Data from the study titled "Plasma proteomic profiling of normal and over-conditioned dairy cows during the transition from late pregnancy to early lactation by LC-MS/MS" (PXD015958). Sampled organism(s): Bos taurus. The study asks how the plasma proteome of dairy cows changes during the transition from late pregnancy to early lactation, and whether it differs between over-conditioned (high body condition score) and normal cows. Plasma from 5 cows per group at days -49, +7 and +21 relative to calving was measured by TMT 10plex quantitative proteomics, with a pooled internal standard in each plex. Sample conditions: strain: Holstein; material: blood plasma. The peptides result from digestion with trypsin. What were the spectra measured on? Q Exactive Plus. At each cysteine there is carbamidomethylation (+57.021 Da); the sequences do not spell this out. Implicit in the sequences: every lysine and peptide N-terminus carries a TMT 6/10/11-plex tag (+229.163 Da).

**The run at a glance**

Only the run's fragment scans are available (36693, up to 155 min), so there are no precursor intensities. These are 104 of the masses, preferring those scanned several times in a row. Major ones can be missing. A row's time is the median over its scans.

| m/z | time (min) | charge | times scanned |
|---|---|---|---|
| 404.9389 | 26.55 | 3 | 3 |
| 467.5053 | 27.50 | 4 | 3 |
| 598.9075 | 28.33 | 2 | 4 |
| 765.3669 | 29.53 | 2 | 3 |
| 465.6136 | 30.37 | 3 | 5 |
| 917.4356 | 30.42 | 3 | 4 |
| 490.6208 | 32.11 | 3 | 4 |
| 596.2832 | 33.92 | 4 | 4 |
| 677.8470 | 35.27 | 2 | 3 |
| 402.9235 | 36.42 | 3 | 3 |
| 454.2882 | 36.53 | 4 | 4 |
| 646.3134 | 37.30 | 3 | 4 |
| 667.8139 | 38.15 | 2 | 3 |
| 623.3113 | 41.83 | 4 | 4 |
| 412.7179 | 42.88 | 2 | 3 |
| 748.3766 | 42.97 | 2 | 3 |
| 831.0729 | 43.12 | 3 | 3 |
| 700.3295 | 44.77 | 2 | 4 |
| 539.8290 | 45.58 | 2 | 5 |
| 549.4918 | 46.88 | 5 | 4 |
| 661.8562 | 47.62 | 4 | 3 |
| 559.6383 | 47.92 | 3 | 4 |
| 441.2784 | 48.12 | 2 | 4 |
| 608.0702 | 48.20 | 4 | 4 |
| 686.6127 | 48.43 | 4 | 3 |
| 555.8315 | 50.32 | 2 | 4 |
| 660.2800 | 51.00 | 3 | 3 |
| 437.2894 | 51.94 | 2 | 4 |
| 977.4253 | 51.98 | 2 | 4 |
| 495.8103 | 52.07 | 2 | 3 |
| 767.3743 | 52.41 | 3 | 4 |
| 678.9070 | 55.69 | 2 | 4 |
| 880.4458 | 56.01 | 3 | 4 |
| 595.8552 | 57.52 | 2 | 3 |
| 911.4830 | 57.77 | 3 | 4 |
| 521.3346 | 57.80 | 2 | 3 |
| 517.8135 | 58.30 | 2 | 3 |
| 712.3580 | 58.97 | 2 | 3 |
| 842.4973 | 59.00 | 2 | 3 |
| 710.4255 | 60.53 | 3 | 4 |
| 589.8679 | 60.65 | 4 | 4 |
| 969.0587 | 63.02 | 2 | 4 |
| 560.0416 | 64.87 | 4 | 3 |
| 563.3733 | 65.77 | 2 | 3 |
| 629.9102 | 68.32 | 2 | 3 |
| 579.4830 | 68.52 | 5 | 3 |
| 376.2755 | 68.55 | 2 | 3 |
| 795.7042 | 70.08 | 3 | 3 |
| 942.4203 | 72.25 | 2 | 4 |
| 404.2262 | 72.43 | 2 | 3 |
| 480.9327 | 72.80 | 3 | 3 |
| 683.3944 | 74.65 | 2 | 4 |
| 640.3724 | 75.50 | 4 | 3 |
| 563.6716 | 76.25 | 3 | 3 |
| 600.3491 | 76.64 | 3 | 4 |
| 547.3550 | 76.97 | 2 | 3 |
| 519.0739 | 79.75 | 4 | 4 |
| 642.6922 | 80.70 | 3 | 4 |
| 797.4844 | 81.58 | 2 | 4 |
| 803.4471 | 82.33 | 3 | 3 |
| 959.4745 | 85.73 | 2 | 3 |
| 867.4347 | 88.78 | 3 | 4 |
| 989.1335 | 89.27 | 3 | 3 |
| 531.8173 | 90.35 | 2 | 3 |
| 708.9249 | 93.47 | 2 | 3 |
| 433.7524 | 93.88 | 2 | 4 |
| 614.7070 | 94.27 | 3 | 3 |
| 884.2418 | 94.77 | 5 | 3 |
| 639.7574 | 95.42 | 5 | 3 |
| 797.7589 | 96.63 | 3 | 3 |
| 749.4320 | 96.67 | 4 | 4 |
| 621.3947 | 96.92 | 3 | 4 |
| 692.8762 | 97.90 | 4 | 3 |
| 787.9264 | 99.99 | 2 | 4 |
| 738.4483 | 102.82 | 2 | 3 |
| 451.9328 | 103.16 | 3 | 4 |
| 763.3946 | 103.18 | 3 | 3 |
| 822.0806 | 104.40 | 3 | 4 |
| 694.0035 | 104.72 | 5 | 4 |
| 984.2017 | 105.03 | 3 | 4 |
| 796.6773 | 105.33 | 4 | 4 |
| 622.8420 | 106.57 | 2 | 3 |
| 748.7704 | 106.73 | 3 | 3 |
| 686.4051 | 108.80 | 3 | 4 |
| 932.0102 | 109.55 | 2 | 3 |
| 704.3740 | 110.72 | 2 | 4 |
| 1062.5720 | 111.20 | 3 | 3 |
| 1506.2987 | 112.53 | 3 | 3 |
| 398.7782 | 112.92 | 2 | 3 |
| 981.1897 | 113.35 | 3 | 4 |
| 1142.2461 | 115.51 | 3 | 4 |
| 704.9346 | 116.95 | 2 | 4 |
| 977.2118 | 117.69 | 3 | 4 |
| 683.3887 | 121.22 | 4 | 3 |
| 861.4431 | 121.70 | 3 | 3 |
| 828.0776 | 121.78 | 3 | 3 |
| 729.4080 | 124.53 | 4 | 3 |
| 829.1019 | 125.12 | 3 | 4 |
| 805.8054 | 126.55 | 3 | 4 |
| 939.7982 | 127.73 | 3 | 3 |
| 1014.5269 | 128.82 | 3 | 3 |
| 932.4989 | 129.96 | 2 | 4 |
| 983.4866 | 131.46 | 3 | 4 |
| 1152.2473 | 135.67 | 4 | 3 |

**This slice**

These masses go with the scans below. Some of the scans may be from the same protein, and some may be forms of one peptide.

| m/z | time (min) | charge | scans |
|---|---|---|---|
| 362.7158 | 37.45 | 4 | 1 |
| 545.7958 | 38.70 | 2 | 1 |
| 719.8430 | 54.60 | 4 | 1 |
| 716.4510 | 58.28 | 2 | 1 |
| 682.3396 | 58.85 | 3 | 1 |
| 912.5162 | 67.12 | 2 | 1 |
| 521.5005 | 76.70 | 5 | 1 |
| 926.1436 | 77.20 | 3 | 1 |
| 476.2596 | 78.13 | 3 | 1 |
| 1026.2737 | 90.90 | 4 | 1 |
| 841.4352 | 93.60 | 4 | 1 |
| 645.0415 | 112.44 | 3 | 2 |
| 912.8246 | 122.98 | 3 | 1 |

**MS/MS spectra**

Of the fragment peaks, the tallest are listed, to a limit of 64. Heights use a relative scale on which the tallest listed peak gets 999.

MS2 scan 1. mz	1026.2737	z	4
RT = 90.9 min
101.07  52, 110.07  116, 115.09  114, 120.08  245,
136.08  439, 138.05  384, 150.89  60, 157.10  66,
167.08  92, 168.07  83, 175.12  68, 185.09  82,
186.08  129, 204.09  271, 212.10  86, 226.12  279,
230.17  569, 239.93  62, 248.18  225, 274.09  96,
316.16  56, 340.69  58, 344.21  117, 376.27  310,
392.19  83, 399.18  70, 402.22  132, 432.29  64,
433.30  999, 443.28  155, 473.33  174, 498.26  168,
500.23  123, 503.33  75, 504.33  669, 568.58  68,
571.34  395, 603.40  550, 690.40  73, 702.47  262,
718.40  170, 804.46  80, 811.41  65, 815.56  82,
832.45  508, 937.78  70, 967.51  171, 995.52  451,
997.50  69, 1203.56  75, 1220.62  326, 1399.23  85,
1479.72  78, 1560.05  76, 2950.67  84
Leading candidate: NVQFNYPQPSVTDVTQNSFHNYFGGSEIVVAGK 90%
Protein: Inter-alpha-trypsin inhibitor heavy chain 2 (ITIH2, A0AAA9RW75)
Ions assigned:
m/z 101.07: imm. Q
m/z 110.07: imm. H
m/z 120.08: imm. F
m/z 136.08: imm. Y
m/z 157.10: int PS-28
m/z 167.08: int PS-18
m/z 185.09: int PS
m/z 226.12: int PQ
m/z 230.17: cleaved tag
m/z 344.21: b1
m/z 376.27: y1
m/z 399.18: int FHN
m/z 433.30: y2
m/z 443.28: b2
m/z 500.23: int PSVTD
m/z 504.33: y3
m/z 571.34: b3
m/z 603.40: y4
m/z 702.47: y5
m/z 718.40: b4
m/z 804.46: a5
m/z 815.56: y6
m/z 832.45: b5
m/z 995.52: b6
m/z 1220.62: b8

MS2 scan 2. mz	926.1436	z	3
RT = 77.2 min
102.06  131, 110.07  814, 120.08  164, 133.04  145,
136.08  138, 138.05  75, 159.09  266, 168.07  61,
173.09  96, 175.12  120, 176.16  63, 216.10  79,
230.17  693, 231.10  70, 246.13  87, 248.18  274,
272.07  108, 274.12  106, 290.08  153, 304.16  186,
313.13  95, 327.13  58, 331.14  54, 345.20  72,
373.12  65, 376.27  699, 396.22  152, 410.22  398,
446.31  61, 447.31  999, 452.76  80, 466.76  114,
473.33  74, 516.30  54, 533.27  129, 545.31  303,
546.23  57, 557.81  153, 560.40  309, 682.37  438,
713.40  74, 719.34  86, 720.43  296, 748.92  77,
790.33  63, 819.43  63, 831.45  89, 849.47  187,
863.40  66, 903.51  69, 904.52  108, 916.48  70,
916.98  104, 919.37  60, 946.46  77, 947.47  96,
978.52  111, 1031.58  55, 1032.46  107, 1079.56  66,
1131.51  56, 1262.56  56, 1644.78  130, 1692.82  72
Leading candidate: SLDHHIVTPLTAMVIENEAGDER 99%
Protein: Inter-alpha-trypsin inhibitor heavy chain 2 (ITIH2, A0AAA9RW75)
Ions assigned:
m/z 102.06: imm. E
m/z 110.07: imm. H
m/z 175.12: y1
m/z 230.17: cleaved tag
m/z 304.16: y2
m/z 410.22: b5(2+)
m/z 466.76: b6(2+)
m/z 516.30: b7(2+)
m/z 545.31: b3
m/z 557.81: b8-18(2+)
m/z 682.37: b4
m/z 713.40: b11-18(2+)
m/z 748.92: b12-18(2+)
m/z 790.33: y7
m/z 819.43: b5
m/z 919.37: y8
m/z 1031.58: b7
m/z 1032.46: y9
m/z 1262.56: y11
m/z 1644.78: y15

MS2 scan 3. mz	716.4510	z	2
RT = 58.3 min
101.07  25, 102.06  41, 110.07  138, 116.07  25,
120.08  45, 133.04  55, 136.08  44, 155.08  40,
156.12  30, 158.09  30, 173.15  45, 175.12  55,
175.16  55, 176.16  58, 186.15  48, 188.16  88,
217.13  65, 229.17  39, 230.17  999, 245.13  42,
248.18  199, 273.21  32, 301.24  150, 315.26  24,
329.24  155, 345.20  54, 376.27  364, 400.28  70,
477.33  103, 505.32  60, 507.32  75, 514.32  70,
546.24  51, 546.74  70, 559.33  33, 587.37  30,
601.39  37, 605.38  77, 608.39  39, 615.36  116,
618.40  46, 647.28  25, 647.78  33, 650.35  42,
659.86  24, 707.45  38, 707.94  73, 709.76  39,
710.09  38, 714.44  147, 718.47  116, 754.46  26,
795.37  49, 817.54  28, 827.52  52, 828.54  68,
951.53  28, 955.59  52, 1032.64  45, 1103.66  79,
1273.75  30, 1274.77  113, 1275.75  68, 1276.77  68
Leading candidate: VANTVIQTK 99%
Protein: Inter-alpha-trypsin inhibitor heavy chain 2 (ITIH2, A0AAA9RW75)
Ions assigned:
m/z 101.07: imm. Q
m/z 230.17: cleaved tag
m/z 301.24: a1
m/z 329.24: b1
m/z 376.27: y1
m/z 400.28: b2
m/z 477.33: y2
m/z 514.32: b3
m/z 587.37: y3-18
m/z 605.38: y3
m/z 615.36: b4
m/z 707.45: precursor-18(2+)
m/z 707.94: precursor-17(2+)
m/z 714.44: b5
m/z 718.47: y4
m/z 817.54: y5
m/z 827.52: b6
m/z 955.59: b7
m/z 1032.64: y7
m/z 1103.66: y8

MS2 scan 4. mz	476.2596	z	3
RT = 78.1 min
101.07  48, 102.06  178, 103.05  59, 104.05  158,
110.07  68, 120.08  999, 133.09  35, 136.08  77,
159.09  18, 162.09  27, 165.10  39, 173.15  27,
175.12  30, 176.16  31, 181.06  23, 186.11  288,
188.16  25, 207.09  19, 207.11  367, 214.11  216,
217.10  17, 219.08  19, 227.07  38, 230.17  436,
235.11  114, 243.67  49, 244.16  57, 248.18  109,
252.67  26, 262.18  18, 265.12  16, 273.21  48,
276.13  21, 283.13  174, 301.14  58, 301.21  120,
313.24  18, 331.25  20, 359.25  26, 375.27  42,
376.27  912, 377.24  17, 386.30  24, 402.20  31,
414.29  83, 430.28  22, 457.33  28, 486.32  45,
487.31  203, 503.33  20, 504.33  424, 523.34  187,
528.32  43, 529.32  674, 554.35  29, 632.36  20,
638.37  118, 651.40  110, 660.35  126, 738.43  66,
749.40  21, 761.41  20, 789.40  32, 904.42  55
Leading candidate: ALDMEDFK 99%
Protein: Inter-alpha-trypsin inhibitor heavy chain 2 (ITIH2, A0AAA9RW75)
Ions assigned:
m/z 102.06: imm. E
m/z 104.05: imm. M
m/z 120.08: imm. F
m/z 230.17: cleaved tag
m/z 262.18: y2(2+)
m/z 273.21: a1
m/z 301.21: b1
m/z 359.25: y1-17
m/z 376.27: y1
m/z 386.30: a2
m/z 414.29: b2
m/z 523.34: y2
m/z 529.32: b3
m/z 632.36: a4
m/z 638.37: y3
m/z 660.35: b4
m/z 749.40: y4-18
m/z 789.40: b5
m/z 904.42: b6

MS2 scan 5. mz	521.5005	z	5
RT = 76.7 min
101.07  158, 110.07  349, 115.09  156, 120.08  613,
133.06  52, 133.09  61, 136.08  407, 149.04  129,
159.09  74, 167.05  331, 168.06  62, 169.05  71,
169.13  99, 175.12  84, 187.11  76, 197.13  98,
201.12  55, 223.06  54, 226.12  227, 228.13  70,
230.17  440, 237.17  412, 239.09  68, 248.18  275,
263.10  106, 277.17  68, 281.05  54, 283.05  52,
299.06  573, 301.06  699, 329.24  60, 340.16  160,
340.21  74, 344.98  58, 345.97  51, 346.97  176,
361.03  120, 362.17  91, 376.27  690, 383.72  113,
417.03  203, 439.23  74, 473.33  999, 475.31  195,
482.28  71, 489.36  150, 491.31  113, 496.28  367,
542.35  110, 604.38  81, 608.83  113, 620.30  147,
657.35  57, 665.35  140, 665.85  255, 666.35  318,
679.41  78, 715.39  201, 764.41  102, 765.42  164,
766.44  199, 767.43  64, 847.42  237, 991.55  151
Leading candidate: VVNHSPQPQNVVFDVQIPK 99%
Protein: Inter-alpha-trypsin inhibitor heavy chain 2 (ITIH2, A0AAA9RW75)
Ions assigned:
m/z 101.07: imm. Q
m/z 110.07: imm. H
m/z 120.08: imm. F
m/z 230.17: cleaved tag
m/z 237.17: y2(2+)
m/z 329.24: b1
m/z 340.16: int PQN
m/z 340.21: b4(2+)
m/z 362.17: int VFD
m/z 376.27: y1
m/z 383.72: b5(2+)
m/z 439.23: int PQNV
m/z 473.33: y2
m/z 496.28: b7(2+)
m/z 542.35: b3
m/z 608.83: b9(2+)
m/z 665.85: b10(2+)
m/z 666.35: b10(2+) M+1
m/z 679.41: b4
m/z 715.39: b11(2+)
m/z 766.44: b5
m/z 991.55: b7

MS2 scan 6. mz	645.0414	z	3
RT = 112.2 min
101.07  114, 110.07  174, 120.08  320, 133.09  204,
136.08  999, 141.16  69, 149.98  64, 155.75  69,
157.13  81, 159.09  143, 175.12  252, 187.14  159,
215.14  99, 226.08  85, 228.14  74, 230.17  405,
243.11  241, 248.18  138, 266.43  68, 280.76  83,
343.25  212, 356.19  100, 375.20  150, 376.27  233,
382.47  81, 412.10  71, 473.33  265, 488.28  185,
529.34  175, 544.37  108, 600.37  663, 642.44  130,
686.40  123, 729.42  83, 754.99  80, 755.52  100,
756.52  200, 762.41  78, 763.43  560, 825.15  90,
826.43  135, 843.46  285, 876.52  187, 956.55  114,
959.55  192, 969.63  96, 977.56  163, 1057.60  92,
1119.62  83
Leading candidate: LWAYLTINQLLAER 99%
Protein: Inter-alpha-trypsin inhibitor heavy chain 2 (ITIH2, A0AAA9RW75)
Ions assigned:
m/z 101.07: imm. Q
m/z 136.08: imm. Y
m/z 159.09: imm. W
m/z 175.12: y1
m/z 187.14: int LT-28
m/z 215.14: int LT
m/z 228.14: int IN
m/z 230.17: cleaved tag
m/z 243.11: int NQ
m/z 343.25: b1
m/z 356.19: int INQ
m/z 375.20: y3
m/z 488.28: y4
m/z 529.34: b2
m/z 600.37: b3
m/z 729.42: y6
m/z 763.43: b4
m/z 843.46: y7
m/z 876.52: b5
m/z 956.55: y8
m/z 959.55: b6-18
m/z 977.56: b6
m/z 1057.60: y9

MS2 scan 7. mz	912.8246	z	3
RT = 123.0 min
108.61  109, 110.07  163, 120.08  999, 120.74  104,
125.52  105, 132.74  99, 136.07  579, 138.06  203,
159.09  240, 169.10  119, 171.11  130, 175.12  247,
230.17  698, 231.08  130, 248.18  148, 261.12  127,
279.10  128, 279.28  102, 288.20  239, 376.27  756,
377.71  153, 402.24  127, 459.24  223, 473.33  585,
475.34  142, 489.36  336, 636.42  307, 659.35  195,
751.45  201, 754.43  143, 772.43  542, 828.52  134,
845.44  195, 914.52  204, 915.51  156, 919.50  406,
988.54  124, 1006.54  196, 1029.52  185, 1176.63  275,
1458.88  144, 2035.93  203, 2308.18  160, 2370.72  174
Leading candidate: DNISLFSLGIGFDVDYDFLK 99%
Protein: Inter-alpha-trypsin inhibitor heavy chain 2 (ITIH2, A0AAA9RW75)
Ions assigned:
m/z 120.08: imm. F
m/z 136.07: imm. Y
m/z 171.11: int LG
m/z 230.17: cleaved tag
m/z 279.10: int DY
m/z 376.27: y1
m/z 459.24: b2
m/z 489.36: y2
m/z 636.42: y3
m/z 659.35: b4
m/z 751.45: y4
m/z 754.43: b5-18
m/z 772.43: b5
m/z 914.52: y5
m/z 919.50: b6
m/z 988.54: b7-18
m/z 1006.54: b7
m/z 1029.52: y6
m/z 1176.63: b9

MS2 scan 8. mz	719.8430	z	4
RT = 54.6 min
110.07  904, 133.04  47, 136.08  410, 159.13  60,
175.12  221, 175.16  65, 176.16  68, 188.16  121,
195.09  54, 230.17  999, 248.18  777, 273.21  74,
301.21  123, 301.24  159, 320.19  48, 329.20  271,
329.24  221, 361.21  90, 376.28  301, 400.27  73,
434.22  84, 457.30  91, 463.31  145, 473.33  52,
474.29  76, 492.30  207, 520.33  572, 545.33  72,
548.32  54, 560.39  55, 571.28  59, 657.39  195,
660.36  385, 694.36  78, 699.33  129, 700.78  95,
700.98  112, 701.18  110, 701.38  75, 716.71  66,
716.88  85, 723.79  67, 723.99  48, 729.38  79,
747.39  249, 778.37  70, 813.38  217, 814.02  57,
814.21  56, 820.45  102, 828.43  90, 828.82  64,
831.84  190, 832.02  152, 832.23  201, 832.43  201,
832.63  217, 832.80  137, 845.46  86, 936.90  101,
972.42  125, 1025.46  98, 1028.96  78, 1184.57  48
Leading candidate: MLADSPPQDHSCCSGALYHGSK 99%
Protein: Inter-alpha-trypsin inhibitor heavy chain 2 (ITIH2, A0AAA9RW75)
Ions assigned:
m/z 110.07: imm. H
m/z 133.04: imm. C(cam)
m/z 136.08: imm. Y
m/z 195.09: int HG
m/z 230.17: cleaved tag
m/z 320.19: y4-18(2+)
m/z 329.20: y4(2+)
m/z 361.21: b1
m/z 376.28: y1
m/z 463.31: y2
m/z 474.29: b2
m/z 520.33: y3
m/z 545.33: b3
m/z 657.39: y4
m/z 660.36: b4
m/z 729.38: b5-18
m/z 747.39: b5
m/z 778.37: y12(2+)
m/z 820.45: y5
m/z 936.90: b15(2+)
m/z 972.42: b16(2+)
m/z 1028.96: b17(2+)
m/z 1184.57: b9

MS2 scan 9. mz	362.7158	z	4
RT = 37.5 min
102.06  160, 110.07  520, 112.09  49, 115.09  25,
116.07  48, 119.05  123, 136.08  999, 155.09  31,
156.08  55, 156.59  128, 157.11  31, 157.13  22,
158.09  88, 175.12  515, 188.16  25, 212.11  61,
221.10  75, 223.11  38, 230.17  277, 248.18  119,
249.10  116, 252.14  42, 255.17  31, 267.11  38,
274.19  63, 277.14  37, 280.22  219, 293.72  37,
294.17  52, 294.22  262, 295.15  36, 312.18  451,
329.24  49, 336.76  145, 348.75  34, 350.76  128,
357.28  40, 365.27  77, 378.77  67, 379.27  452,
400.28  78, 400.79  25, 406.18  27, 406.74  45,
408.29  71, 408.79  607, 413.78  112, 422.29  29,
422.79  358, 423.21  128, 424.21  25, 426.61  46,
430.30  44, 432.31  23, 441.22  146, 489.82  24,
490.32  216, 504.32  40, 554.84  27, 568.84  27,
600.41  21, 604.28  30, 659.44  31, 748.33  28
Leading candidate: KLGSYEHR 99%
Protein: Inter-alpha-trypsin inhibitor heavy chain 2 (ITIH2, A0AAA9RW75)
Ions assigned:
m/z 102.06: imm. E
m/z 110.07: imm. H
m/z 112.09: imm. R-17
m/z 136.08: imm. Y
m/z 156.59: y2(2+)
m/z 157.11: y1-18
m/z 158.09: y1-17
m/z 175.12: y1
m/z 212.11: y3-18(2+)
m/z 230.17: cleaved tag
m/z 249.10: int EH-18
m/z 267.11: int EH
m/z 294.17: y2-18
m/z 294.22: b1(2+)
m/z 295.15: y2-17
m/z 312.18: y2
m/z 350.76: b2(2+)
m/z 379.27: b3(2+)
m/z 413.78: b4-18(2+)
m/z 422.79: b4(2+)
m/z 423.21: y3-18
m/z 441.22: y3
m/z 504.32: b5(2+)
m/z 568.84: b6(2+)
m/z 604.28: y4
m/z 748.33: y6

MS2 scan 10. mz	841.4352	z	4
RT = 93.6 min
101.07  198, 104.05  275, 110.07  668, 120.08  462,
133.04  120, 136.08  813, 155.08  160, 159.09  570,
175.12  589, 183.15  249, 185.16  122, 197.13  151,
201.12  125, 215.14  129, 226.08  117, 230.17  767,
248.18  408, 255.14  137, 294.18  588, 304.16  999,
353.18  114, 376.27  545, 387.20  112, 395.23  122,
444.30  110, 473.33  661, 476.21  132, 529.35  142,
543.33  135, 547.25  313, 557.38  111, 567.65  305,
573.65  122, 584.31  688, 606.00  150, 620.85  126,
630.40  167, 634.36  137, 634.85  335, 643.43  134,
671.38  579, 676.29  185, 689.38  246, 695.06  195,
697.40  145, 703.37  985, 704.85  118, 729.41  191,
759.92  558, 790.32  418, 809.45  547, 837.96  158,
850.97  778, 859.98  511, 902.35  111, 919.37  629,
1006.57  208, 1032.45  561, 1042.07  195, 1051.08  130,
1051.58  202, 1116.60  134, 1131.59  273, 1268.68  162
Relative to scan 2, the neutral mass is about 586.30 Da heavier. Shared peaks include scan 2's y1, y2, y7, y8 and y9. Shifted by that mass, divided by the ion's charge: that scan's b4 to 1268.68 (b9 here), b5(2+) to 703.37 (b10(2+) here), b6(2+) to 759.92 (b11(2+) here), b7(2+) to 809.45 (b12(2+) here).
Leading candidate: TILQMSLDHHIVTPLTAMVIENEAGDER 99%
Protein: Inter-alpha-trypsin inhibitor heavy chain 2 (ITIH2, A0AAA9RW75)
Ions assigned:
m/z 101.07: imm. Q
m/z 104.05: imm. M
m/z 110.07: imm. H
m/z 175.12: y1
m/z 197.13: int LT-18
m/z 201.12: int SL
m/z 215.14: int LT
m/z 230.17: cleaved tag
m/z 304.16: y2
m/z 444.30: b2
m/z 476.21: y4
m/z 547.25: y5
m/z 557.38: b3
m/z 573.65: b13(3+)
m/z 606.00: b14(3+)
m/z 634.85: b9(2+)
m/z 676.29: y6
m/z 703.37: b10(2+)
m/z 759.92: b11(2+)
m/z 790.32: y7
m/z 809.45: b12(2+)
m/z 850.97: b13-18(2+)
m/z 859.98: b13(2+)
m/z 902.35: y8-17
m/z 919.37: y8
m/z 1006.57: b16-18(2+)
m/z 1032.45: y9
m/z 1042.07: b17-18(2+)
m/z 1051.08: b17(2+)
m/z 1051.58: b17(2+) M+1
m/z 1116.60: b18(2+)
m/z 1268.68: b9

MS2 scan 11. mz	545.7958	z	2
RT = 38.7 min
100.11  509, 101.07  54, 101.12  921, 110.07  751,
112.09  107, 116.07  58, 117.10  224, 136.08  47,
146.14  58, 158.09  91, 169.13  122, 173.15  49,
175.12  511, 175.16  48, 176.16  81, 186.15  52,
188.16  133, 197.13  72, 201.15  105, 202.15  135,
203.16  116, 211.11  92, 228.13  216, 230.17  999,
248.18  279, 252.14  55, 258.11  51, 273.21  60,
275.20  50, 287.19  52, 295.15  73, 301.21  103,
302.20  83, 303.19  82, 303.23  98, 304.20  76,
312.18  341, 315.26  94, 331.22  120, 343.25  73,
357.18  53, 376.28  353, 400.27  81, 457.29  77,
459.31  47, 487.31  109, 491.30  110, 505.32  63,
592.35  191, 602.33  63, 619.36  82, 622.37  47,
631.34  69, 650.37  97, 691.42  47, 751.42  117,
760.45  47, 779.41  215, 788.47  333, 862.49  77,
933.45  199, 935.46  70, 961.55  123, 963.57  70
Leading candidate: LGSYEHR 99%
Protein: Inter-alpha-trypsin inhibitor heavy chain 2 (ITIH2, A0AAA9RW75)
Ions assigned:
m/z 110.07: imm. H
m/z 112.09: imm. R-17
m/z 136.08: imm. Y
m/z 158.09: y1-17
m/z 175.12: y1
m/z 230.17: cleaved tag
m/z 295.15: y2-17
m/z 312.18: y2
m/z 315.26: a1
m/z 343.25: b1
m/z 400.27: b2
m/z 459.31: a3
m/z 487.31: b3
m/z 622.37: a4
m/z 650.37: b4
m/z 751.42: a5
m/z 779.41: b5

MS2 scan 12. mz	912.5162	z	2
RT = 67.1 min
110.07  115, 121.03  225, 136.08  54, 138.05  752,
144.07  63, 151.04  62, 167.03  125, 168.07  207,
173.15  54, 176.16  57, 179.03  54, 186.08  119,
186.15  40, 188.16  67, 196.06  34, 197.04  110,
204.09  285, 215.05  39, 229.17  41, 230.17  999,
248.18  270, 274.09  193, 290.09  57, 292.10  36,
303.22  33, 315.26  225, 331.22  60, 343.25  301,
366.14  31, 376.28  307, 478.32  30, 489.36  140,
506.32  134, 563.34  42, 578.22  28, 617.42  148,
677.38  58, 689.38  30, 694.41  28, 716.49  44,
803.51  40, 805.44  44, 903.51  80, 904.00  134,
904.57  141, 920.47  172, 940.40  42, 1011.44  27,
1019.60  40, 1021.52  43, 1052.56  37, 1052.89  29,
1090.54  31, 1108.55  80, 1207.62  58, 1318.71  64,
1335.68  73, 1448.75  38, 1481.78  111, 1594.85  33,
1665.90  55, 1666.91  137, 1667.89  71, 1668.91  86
Leading candidate: IYGNQDTSVQLK 99%
Protein: Inter-alpha-trypsin inhibitor heavy chain 2 (ITIH2, A0AAA9RW75)
Ions assigned:
m/z 136.08: imm. Y
m/z 230.17: cleaved tag
m/z 315.26: a1
m/z 343.25: b1
m/z 376.28: y1
m/z 478.32: a2
m/z 489.36: y2
m/z 506.32: b2
m/z 563.34: b3
m/z 617.42: y3
m/z 677.38: b4
m/z 716.49: y4
m/z 803.51: y5
m/z 805.44: b5
m/z 903.51: precursor-18(2+)
m/z 904.00: precursor-17(2+)
m/z 904.57: y6
m/z 920.47: b6
m/z 1019.60: y7
m/z 1021.52: b7
m/z 1090.54: b8-18
m/z 1108.55: b8
m/z 1207.62: b9
m/z 1318.71: y10
m/z 1335.68: b10
m/z 1448.75: b11
m/z 1481.78: y11

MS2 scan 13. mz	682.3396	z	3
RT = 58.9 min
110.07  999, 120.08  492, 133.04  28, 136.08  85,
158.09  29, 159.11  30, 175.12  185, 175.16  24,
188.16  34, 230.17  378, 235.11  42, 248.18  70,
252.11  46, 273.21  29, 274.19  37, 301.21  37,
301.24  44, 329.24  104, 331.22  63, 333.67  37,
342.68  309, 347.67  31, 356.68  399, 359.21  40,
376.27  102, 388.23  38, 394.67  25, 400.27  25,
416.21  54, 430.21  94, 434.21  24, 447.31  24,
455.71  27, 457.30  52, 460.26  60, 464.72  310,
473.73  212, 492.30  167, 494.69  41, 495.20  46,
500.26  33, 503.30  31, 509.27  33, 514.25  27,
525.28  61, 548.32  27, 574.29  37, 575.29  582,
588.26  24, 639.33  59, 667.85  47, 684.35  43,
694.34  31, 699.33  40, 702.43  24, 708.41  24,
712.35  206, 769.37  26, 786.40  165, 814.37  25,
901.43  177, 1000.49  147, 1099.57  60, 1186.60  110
Leading candidate: TEDHFSVVDFNHNVR 99%
Protein: Inter-alpha-trypsin inhibitor heavy chain 2 (ITIH2, A0AAA9RW75)
Ions assigned:
m/z 110.07: imm. H
m/z 120.08: imm. F
m/z 158.09: y1-17
m/z 175.12: y1
m/z 230.17: cleaved tag
m/z 235.11: int FS
m/z 252.11: int NH
m/z 274.19: y2
m/z 331.22: b1
m/z 347.67: b4-18(2+)
m/z 356.68: b4(2+)
m/z 388.23: y3
m/z 430.21: b5(2+)
m/z 460.26: b2
m/z 464.72: b6-18(2+)
m/z 473.73: b6(2+)
m/z 514.25: b7-18(2+)
m/z 525.28: y4
m/z 575.29: b3
m/z 639.33: y5
m/z 684.35: a4
m/z 694.34: b4-18
m/z 712.35: b4
m/z 769.37: y6-17
m/z 786.40: y6
m/z 901.43: y7
m/z 1000.49: y8
m/z 1099.57: y9
m/z 1186.60: y10

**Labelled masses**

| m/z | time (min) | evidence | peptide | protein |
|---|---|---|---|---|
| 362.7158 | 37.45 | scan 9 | KLGSYEHR | ITIH2 |
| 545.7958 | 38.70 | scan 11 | LGSYEHR | ITIH2 |
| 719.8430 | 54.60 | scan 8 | MLADSPPQDHSCCSGALYHGSK | ITIH2 |
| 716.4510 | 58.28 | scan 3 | VANTVIQTK | ITIH2 |
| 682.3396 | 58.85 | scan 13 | TEDHFSVVDFNHNVR | ITIH2 |
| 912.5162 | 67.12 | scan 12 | IYGNQDTSVQLK | ITIH2 |
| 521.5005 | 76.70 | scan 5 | VVNHSPQPQNVVFDVQIPK | ITIH2 |
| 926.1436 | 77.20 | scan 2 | SLDHHIVTPLTAMVIENEAGDER | ITIH2 |
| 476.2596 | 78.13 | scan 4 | ALDMEDFK | ITIH2 |
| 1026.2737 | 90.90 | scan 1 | NVQFNYPQPSVTDVTQNSFHNYFGGSEIVVAGK | ITIH2 |
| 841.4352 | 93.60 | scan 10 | TILQMSLDHHIVTPLTAMVIENEAGDER | ITIH2 |
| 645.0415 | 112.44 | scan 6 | LWAYLTINQLLAER | ITIH2 |
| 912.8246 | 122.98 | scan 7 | DNISLFSLGIGFDVDYDFLK | ITIH2 |

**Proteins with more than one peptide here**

- Scans 1, 2, 3, 4, 5, 6, 7, 8, 9, 10, 11, 12 and 13: 13 peptides of Inter-alpha-trypsin inhibitor heavy chain 2 (ITIH2, A0AAA9RW75). These scans cover residues 158-185, 232-239, 263-270, 415-429, 517-536, 549-560, 573-605, 656-669 and 684-733 of its 1019 residues.